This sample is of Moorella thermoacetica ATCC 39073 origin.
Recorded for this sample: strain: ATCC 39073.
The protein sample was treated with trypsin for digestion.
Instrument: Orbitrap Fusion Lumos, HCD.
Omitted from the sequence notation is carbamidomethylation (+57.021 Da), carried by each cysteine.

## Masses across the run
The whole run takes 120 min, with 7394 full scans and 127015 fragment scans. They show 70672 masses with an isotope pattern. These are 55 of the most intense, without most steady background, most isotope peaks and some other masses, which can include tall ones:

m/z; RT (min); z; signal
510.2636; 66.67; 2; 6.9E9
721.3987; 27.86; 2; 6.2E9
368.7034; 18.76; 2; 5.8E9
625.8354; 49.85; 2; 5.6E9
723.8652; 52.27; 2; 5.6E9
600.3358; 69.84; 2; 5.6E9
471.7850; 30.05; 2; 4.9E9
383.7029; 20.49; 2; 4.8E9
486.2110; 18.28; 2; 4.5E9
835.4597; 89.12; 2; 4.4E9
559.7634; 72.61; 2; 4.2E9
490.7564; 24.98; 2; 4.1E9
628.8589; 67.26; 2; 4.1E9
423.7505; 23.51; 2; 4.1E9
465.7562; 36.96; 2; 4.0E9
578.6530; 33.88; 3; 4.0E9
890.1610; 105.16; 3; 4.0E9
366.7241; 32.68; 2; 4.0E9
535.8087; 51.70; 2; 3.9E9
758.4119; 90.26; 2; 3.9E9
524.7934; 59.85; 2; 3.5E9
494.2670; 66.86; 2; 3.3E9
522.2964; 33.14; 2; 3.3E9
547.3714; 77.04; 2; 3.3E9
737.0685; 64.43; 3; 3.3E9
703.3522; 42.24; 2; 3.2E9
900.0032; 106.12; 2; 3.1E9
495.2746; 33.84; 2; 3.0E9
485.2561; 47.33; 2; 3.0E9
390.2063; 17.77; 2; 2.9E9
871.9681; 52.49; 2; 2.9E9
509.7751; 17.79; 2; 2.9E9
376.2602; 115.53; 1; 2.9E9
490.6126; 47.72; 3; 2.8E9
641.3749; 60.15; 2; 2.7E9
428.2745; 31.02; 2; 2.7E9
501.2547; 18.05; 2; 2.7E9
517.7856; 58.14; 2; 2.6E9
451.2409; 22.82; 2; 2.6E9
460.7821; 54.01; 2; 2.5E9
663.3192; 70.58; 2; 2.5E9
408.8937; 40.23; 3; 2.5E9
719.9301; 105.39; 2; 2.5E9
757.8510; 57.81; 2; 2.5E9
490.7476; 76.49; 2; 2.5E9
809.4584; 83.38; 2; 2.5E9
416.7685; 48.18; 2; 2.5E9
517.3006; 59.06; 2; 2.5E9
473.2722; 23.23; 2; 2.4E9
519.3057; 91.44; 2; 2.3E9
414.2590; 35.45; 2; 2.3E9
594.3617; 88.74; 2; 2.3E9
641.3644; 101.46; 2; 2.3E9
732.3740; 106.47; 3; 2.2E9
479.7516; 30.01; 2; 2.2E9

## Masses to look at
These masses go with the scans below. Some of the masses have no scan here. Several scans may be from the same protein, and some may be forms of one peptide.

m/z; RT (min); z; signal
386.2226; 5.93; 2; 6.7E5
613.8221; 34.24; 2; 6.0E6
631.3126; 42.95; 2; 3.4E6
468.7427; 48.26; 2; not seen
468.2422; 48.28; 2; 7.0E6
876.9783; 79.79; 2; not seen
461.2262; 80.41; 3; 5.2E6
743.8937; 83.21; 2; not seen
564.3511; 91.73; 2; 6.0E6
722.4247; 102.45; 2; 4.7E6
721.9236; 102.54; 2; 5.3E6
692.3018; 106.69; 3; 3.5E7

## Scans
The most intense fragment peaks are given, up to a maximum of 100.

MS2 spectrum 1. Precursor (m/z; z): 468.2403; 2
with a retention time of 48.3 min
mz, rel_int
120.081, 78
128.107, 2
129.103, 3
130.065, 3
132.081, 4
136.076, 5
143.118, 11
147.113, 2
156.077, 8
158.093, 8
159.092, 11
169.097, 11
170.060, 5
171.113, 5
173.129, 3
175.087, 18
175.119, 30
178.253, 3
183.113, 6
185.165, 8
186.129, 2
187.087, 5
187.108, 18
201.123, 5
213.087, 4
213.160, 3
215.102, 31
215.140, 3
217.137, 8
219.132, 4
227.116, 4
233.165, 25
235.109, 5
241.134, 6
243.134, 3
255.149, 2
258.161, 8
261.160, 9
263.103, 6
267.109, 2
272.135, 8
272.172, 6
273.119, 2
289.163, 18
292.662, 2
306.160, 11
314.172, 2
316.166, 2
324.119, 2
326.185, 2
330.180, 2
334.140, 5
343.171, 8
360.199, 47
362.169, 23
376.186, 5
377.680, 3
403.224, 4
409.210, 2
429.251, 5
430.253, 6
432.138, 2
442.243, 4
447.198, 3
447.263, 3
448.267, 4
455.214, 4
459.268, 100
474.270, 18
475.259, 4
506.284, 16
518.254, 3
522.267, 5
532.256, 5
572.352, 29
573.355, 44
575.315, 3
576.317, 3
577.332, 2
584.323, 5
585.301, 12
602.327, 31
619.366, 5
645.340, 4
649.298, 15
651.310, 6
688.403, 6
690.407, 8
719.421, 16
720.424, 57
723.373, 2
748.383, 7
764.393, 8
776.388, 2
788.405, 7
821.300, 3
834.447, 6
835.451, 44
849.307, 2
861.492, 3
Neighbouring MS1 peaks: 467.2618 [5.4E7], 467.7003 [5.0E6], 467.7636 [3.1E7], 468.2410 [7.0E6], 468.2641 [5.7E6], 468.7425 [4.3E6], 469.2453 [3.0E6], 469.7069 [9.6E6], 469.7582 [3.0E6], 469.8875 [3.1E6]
Interpreted peaks: 175.119 is y1, 474.270 is y4, 602.327 is y5, 788.405 is y6, 158.093 is y1-17, 272.135 is y2-18, 273.119 is y2-17, 585.301 is y5-17, 292.662 is y5-18^2, 306.160 is a2, 120.081 is imm(F), 159.092 is imm(W)
Candidates, best first:
#1 FWQAIDR: 0.90
Protein: Release factor glutamine methyltransferase (prmC, Q2RFW1)
Probable second peptide in the scan: VDFIVAGGR (2+, m/z 467.26): 215.102 is b2, 289.163 is y3, 360.199 is y4, 362.169 is b3, 459.268 is y5, 475.259 is b4, 572.352 is y6, 719.421 is y7, 834.447 is y8

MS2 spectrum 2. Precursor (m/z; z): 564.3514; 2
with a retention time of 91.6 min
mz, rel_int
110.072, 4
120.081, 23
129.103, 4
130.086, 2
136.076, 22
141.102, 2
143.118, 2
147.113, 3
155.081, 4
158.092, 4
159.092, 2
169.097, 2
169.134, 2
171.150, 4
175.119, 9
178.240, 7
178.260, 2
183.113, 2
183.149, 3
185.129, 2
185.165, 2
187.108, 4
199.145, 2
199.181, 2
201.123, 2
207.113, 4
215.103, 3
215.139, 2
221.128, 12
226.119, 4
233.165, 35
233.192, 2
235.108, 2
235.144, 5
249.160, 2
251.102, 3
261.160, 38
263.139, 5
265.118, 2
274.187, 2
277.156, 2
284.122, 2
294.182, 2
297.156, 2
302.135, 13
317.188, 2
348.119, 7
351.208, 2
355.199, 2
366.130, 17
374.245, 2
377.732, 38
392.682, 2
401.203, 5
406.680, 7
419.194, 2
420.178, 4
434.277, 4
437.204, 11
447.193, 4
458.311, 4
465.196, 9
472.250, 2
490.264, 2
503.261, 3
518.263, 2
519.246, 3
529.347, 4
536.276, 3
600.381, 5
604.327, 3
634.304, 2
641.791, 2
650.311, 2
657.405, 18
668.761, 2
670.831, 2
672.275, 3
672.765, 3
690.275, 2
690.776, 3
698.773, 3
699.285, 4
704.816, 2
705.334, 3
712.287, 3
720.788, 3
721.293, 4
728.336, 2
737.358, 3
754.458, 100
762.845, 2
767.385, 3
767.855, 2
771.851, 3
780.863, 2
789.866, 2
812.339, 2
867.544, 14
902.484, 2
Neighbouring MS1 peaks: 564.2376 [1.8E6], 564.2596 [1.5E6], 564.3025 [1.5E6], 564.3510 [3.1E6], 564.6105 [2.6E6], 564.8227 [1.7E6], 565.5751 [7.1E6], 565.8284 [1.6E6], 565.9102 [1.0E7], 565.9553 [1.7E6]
Interpreted peaks: 175.119 is y1, 458.311 is y4, 529.347 is y5, 600.381 is y6, 657.405 is y7, 754.458 is y8, 377.732 is y8^2, 867.544 is y9, 434.277 is y9^2, 261.160 is b2, 374.245 is b3, 158.092 is y1-17, 233.165 is a2, 155.081 is internal PG, 226.119 is internal PGA, 297.156 is internal PGAA, 120.081 is imm(F)
Candidates, best first:
#1 FLLPGAAGLLR: 0.99
Protein: Release factor glutamine methyltransferase (prmC, Q2RFW1)

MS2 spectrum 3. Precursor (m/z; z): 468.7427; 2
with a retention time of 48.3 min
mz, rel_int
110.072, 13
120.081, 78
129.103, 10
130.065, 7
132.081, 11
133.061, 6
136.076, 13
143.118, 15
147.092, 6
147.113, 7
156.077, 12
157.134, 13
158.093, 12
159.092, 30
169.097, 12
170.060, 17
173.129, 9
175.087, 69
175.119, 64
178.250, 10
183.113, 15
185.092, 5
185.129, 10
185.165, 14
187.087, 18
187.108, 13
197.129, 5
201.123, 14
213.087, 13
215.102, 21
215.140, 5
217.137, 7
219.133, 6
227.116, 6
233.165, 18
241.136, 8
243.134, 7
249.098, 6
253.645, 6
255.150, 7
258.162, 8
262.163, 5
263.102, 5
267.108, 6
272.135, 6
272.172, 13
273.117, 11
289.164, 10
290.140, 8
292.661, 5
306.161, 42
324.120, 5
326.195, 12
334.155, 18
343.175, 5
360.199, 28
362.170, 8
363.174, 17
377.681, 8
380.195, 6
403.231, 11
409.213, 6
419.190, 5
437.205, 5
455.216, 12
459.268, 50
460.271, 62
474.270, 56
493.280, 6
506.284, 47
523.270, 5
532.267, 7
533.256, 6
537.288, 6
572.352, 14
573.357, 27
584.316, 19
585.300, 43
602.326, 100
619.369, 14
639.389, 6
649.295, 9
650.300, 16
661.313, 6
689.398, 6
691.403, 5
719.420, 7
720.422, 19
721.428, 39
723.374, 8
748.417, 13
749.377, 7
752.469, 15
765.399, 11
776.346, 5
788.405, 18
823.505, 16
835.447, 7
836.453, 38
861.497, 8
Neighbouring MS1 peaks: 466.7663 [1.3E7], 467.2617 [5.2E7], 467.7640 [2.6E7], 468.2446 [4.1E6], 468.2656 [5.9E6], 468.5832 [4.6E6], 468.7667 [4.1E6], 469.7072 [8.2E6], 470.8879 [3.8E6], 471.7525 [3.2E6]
Interpreted peaks: 175.119 is y1, 403.231 is y3, 474.270 is y4, 602.326 is y5, 788.405 is y6, 334.155 is b2, 533.256 is b4, 158.093 is y1-17, 272.135 is y2-18, 273.117 is y2-17, 584.316 is y5-18, 585.300 is y5-17, 292.661 is y5-18^2, 306.161 is a2, 120.081 is imm(F), 159.092 is imm(W)
Candidates, best first:
#1 FWQAIDR at M+1: 0.99
Protein: Release factor glutamine methyltransferase (prmC, Q2RFW1)

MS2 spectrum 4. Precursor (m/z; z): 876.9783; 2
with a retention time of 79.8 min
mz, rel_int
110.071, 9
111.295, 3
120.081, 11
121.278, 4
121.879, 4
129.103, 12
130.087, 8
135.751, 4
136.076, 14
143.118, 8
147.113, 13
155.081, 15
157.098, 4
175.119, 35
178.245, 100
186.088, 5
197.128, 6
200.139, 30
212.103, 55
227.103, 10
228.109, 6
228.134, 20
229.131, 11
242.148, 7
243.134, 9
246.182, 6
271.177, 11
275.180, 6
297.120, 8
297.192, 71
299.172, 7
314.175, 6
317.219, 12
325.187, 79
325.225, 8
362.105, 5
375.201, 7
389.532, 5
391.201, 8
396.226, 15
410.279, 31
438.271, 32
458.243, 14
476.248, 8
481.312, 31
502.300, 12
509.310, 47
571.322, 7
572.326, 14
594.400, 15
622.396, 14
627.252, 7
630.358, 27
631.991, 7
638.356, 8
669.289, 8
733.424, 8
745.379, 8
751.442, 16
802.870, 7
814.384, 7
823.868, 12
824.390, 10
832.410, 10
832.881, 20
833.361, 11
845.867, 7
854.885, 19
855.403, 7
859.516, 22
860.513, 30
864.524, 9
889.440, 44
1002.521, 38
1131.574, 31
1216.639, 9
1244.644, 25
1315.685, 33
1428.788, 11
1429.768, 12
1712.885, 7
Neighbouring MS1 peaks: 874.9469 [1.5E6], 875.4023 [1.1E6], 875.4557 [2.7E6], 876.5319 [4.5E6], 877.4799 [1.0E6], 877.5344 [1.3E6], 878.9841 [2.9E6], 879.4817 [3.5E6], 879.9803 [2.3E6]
Interpreted peaks: 147.113 is y1, 246.182 is y2, 317.219 is y3, 502.300 is y5, 630.358 is y6, 745.379 is y7, 832.410 is y8, 889.440 is y9, 1002.521 is y10, 1131.574 is y11, 1244.644 is y12, 1315.685 is y13, 1428.788 is y14, 155.081 is b2, 212.103 is b3, 325.187 is b4, 438.271 is b5, 509.310 is b6, 622.396 is b7, 751.442 is b8, 864.524 is b9, 129.103 is y1-18, 130.087 is y1-17, 733.424 is b8-18, 297.192 is a4, 410.279 is a5, 481.312 is a6, 594.400 is a7, 186.088 is internal QG, 228.134 is internal GGL, 243.134 is internal LE, 299.172 is internal QAV
Candidates, best first:
#1 PGGLLALEIGSDQGQAVK: 0.99
Protein: Release factor glutamine methyltransferase (prmC, Q2RFW1)

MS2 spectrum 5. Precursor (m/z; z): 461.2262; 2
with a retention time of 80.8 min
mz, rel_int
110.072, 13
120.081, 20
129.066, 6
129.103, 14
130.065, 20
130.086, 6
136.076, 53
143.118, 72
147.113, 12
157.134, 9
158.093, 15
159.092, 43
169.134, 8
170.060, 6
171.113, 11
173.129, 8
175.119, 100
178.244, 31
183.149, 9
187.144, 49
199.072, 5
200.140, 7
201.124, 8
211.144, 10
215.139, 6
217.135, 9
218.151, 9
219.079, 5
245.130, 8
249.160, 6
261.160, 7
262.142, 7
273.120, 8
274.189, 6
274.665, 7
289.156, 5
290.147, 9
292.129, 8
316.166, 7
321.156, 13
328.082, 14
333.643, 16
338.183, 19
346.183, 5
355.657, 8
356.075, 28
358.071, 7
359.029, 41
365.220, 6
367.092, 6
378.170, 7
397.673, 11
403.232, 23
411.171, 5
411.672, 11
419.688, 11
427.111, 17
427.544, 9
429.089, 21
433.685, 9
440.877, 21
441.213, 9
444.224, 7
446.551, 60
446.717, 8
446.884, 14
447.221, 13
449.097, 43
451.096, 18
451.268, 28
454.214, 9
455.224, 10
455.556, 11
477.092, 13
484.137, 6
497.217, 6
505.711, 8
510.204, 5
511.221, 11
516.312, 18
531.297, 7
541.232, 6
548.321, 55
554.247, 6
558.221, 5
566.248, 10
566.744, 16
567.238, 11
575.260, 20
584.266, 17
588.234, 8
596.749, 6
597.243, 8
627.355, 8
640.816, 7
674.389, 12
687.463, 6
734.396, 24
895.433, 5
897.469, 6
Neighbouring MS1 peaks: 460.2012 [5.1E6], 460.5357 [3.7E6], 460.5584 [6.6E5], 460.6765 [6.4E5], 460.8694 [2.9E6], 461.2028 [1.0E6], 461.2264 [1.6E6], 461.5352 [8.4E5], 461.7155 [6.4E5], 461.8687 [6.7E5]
Interpreted peaks: -
Candidates, best first: unknown

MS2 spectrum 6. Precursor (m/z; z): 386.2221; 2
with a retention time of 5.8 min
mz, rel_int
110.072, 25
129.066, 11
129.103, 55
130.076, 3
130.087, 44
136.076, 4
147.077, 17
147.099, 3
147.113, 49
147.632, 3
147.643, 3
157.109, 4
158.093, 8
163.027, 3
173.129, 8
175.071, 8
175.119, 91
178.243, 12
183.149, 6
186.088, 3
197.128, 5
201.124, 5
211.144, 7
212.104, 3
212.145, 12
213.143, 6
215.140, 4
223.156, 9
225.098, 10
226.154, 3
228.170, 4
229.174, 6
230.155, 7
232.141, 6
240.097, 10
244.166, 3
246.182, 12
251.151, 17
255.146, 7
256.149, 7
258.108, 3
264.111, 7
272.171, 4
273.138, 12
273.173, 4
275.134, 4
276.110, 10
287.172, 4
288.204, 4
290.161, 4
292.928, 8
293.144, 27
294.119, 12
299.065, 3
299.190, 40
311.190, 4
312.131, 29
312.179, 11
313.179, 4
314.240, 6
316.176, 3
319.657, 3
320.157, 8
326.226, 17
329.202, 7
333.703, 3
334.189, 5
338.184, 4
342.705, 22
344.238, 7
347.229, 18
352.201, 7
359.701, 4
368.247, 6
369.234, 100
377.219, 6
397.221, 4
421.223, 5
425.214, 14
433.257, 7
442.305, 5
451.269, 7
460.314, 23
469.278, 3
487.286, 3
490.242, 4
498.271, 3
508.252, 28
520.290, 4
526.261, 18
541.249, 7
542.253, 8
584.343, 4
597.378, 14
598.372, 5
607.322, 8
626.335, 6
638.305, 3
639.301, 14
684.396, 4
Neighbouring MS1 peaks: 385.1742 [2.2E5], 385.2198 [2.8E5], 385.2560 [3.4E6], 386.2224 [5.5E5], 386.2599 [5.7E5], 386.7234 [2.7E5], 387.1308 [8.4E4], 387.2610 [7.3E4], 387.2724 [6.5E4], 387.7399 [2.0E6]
Interpreted peaks: -
Candidates, best first: none found

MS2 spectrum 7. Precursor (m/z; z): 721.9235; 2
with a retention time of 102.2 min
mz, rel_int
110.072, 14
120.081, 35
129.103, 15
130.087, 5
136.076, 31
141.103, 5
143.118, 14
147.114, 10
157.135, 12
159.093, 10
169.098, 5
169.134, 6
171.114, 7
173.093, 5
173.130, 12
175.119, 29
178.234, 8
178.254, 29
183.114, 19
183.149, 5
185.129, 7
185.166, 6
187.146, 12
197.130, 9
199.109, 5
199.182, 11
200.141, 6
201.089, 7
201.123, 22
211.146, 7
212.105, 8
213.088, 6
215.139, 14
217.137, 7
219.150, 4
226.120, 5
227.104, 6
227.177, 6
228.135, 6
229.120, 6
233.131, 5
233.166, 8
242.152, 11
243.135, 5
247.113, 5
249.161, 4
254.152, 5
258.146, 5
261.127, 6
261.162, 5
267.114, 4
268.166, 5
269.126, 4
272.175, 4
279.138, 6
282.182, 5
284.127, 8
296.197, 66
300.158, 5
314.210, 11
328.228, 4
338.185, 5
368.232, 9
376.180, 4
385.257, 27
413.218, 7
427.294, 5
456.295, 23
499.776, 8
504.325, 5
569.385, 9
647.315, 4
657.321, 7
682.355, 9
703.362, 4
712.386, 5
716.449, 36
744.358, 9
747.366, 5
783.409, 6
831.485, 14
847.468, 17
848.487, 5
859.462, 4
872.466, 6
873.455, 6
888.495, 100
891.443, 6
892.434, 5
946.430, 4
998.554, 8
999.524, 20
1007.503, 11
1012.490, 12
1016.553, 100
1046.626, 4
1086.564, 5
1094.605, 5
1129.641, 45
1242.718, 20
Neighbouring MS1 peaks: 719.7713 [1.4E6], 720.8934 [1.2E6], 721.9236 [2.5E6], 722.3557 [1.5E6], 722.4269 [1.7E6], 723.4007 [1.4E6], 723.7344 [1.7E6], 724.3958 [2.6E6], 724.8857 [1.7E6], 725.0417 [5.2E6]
Interpreted peaks: 175.119 is y1, 385.257 is y3, 456.295 is y4, 569.385 is y5, 716.449 is y6, 831.485 is y7, 888.495 is y8, 1016.553 is y9, 1129.641 is y10, 1242.718 is y11, 201.123 is b2, 314.210 is b3, 427.294 is b4, 368.232 is y3-17, 998.554 is y9-18, 999.524 is y9-17, 499.776 is y9-18^2, 183.114 is b2-18, 296.197 is b3-18, 173.130 is a2, 141.103 is internal AP-28, 157.135 is internal LA-28, 169.098 is internal AP, 183.149 is internal PL-28, 185.129 is internal LA, 187.146 is internal TL-28, 197.130 is internal TL-18, 199.182 is internal LL-28, 211.146 is internal PL, 215.139 is internal TL, 227.177 is internal LL, 233.166 is internal FL-28, 242.152 is internal LQ, 261.162 is internal FL, 282.182 is internal LAP, 328.228 is internal TLL, 120.081 is imm(F)
Candidates, best first:
#1 VTLLQGDFLAPLR: 0.99
Protein: Release factor glutamine methyltransferase (prmC, Q2RFW1)

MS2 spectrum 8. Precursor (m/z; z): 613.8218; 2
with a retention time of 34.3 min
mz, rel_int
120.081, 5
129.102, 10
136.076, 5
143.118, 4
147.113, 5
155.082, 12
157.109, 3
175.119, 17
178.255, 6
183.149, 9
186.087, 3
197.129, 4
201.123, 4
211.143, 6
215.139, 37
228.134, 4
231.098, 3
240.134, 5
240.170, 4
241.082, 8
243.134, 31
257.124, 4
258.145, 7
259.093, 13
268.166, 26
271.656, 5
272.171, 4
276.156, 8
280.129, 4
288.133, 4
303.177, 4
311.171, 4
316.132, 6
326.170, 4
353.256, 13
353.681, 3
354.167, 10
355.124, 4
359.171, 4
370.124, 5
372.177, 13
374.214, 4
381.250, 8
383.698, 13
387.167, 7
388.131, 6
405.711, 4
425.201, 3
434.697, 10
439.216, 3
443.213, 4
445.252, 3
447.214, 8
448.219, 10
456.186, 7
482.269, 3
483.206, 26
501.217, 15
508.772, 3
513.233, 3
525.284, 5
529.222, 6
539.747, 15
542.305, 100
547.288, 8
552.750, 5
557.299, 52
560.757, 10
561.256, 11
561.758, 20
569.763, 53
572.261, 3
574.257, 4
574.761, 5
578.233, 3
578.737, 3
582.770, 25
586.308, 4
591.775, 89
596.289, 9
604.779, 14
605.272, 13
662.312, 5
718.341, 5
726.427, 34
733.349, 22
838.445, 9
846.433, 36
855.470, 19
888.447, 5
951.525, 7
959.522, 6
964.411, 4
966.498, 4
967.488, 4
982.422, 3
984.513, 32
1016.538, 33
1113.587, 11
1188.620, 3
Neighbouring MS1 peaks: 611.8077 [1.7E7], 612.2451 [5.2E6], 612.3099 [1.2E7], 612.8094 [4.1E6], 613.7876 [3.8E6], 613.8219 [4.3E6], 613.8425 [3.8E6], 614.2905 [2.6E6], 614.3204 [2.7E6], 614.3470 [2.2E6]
Interpreted peaks: 175.119 is y1, 303.177 is y3, 374.214 is y4, 445.252 is y5, 542.305 is y6, 271.656 is y6^2, 726.427 is y8, 855.470 is y9, 984.513 is y10, 243.134 is b2, 372.177 is b3, 501.217 is b4, 157.109 is y1-18, 525.284 is y6-17, 838.445 is y9-17, 966.498 is y10-18, 967.488 is y10-17, 354.167 is b3-18, 483.206 is b4-18, 596.289 is b5-18, 215.139 is a2, 240.134 is internal APA, 311.171 is internal APAA, 443.213 is internal EELA
Candidates, best first:
#1 LEEELAPAAAGR: 0.99
Protein: Release factor glutamine methyltransferase (prmC, Q2RFW1)

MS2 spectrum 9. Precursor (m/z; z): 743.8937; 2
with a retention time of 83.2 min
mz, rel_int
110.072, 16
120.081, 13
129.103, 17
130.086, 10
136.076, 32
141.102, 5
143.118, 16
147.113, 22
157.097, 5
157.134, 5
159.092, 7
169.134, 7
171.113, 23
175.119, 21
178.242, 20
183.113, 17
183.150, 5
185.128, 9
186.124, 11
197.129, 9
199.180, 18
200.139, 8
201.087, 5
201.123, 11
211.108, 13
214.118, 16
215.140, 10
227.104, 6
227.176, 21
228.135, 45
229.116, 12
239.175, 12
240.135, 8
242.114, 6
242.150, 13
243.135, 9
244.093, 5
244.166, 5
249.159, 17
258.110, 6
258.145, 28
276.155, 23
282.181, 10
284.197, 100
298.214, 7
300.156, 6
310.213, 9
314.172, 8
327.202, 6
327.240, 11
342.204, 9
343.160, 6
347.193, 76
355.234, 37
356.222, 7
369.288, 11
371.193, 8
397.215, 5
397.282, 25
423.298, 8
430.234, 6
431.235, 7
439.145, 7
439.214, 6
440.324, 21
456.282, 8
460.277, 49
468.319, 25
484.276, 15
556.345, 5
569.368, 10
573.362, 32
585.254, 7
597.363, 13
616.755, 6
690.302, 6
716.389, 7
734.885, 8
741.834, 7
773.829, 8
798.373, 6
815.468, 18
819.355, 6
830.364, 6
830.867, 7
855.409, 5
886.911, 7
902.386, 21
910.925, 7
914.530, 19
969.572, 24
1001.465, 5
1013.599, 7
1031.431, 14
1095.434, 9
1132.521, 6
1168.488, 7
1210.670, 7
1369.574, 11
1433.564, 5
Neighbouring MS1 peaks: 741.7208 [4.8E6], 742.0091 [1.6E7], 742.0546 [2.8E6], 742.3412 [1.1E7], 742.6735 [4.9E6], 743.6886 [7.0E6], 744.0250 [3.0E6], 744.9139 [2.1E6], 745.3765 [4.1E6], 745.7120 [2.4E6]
Interpreted peaks: 175.119 is y1, 716.389 is y6, 815.468 is y7, 914.530 is y8, 1013.599 is y9, 244.093 is b2, 734.885 is precursor-18^2
Candidates, best first:
#1 QDTEVVVEAVLER: 0.60
#2 LEQRIEELEAEK: 0.10
Protein: Release factor glutamine methyltransferase (prmC, Q2RFW1), if the peptide is right

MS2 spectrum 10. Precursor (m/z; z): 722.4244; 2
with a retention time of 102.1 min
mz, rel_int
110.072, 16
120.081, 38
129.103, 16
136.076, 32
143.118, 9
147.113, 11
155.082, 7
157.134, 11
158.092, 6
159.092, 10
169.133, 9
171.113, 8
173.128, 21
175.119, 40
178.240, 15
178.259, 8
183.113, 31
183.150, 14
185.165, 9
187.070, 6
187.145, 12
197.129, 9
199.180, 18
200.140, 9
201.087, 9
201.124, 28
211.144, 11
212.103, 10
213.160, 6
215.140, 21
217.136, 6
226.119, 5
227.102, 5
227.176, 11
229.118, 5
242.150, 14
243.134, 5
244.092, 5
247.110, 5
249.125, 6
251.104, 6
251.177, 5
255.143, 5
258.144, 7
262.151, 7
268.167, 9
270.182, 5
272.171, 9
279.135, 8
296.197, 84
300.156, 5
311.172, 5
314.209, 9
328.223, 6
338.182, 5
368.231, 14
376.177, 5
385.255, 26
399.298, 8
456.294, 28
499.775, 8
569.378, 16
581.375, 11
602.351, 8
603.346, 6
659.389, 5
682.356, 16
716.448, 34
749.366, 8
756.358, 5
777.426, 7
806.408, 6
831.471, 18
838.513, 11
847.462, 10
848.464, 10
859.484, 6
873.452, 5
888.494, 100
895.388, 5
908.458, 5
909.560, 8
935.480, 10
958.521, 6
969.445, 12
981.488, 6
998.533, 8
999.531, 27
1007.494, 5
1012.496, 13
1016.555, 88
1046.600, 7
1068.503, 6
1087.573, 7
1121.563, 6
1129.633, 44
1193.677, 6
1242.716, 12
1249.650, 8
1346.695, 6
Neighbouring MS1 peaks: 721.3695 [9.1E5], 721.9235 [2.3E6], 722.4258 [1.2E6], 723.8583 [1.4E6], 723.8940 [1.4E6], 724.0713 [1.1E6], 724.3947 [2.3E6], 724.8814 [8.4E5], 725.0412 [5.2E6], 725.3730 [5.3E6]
Interpreted peaks: 175.119 is y1, 385.255 is y3, 456.294 is y4, 569.378 is y5, 716.448 is y6, 831.471 is y7, 888.494 is y8, 1016.555 is y9, 1129.633 is y10, 1242.716 is y11, 201.124 is b2, 314.209 is b3, 158.092 is y1-17, 368.231 is y3-17, 998.533 is y9-18, 999.531 is y9-17, 499.775 is y9-18^2, 183.113 is b2-18, 296.197 is b3-18, 173.128 is a2, 183.150 is internal PL-28, 187.145 is internal TL-28, 197.129 is internal TL-18, 199.180 is internal LL-28, 211.144 is internal PL, 215.140 is internal TL, 227.176 is internal LL, 242.150 is internal LQ, 328.223 is internal TLL, 120.081 is imm(F)
Candidates, best first:
#1 VTLLQGDFLAPLR at M+1: 0.99
Protein: Release factor glutamine methyltransferase (prmC, Q2RFW1)

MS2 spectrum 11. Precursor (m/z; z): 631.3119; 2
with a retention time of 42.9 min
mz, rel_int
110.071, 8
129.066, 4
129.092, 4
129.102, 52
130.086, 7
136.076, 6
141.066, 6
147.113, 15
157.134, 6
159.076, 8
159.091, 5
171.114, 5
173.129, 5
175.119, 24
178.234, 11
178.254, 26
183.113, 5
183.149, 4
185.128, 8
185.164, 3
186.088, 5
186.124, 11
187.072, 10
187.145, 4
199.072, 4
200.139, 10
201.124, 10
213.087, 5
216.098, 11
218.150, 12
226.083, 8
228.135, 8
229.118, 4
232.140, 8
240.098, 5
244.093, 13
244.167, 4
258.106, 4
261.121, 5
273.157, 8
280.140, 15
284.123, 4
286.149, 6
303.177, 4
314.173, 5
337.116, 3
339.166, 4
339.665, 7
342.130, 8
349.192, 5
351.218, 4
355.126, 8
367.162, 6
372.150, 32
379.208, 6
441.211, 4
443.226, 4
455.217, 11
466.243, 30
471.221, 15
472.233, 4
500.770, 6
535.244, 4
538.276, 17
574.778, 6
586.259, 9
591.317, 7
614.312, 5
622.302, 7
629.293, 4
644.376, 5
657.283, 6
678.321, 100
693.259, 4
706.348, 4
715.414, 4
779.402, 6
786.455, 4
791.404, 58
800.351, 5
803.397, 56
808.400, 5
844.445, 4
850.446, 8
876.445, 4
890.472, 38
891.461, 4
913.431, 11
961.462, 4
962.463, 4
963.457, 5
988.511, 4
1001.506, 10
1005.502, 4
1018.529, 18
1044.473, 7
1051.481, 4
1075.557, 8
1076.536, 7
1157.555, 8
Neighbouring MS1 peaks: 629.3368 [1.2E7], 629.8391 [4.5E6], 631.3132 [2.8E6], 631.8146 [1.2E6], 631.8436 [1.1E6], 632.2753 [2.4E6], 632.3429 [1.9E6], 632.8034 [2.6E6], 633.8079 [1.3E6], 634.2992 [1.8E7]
Interpreted peaks: 175.119 is y1, 232.140 is y2, 303.177 is y3, 466.243 is y4, 678.321 is y6, 339.665 is y6^2, 791.404 is y7, 890.472 is y8, 1018.529 is y9, 244.093 is b2, 372.150 is b3, 471.221 is b4, 286.149 is y3-17, 1001.506 is y9-17, 500.770 is y9-18^2, 226.083 is b2-18, 355.126 is b3-17, 216.098 is a2, 443.226 is a4, 622.302 is precursor-18^2, 129.066 is internal AG, 200.139 is internal QV-28, 213.087 is internal PD, 228.135 is internal QV, 240.098 is internal EQ-18, 258.106 is internal EQ, 136.076 is imm(Y)
Candidates, best first:
#1 NEQVLPDYAGR: 0.99
Protein: Release factor glutamine methyltransferase (prmC, Q2RFW1)

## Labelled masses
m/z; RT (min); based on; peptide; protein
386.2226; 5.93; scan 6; unlabelled; -
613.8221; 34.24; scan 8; LEEELAPAAAGR; prmC
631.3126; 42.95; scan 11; NEQVLPDYAGR; prmC
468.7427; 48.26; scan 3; FWQAIDR at M+1; prmC
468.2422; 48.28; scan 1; FWQAIDR; prmC
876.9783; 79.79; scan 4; PGGLLALEIGSDQGQAVK; prmC
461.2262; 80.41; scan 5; unlabelled; -
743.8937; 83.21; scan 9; QDTEVVVEAVLER (uncertain); prmC, if the peptide is right
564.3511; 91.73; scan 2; FLLPGAAGLLR; prmC
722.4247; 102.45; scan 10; VTLLQGDFLAPLR at M+1; prmC
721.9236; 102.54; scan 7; VTLLQGDFLAPLR; prmC
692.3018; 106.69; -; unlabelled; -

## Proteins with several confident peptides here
- Scans 1, 2, 3, 4, 7, 8, 10 and 11: 6 peptides of Release factor glutamine methyltransferase (prmC, Q2RFW1). These scans cover residues 45-63, 165-177, 223-251 and 262-272 of its 283 residues. Scan 9 may belong here too.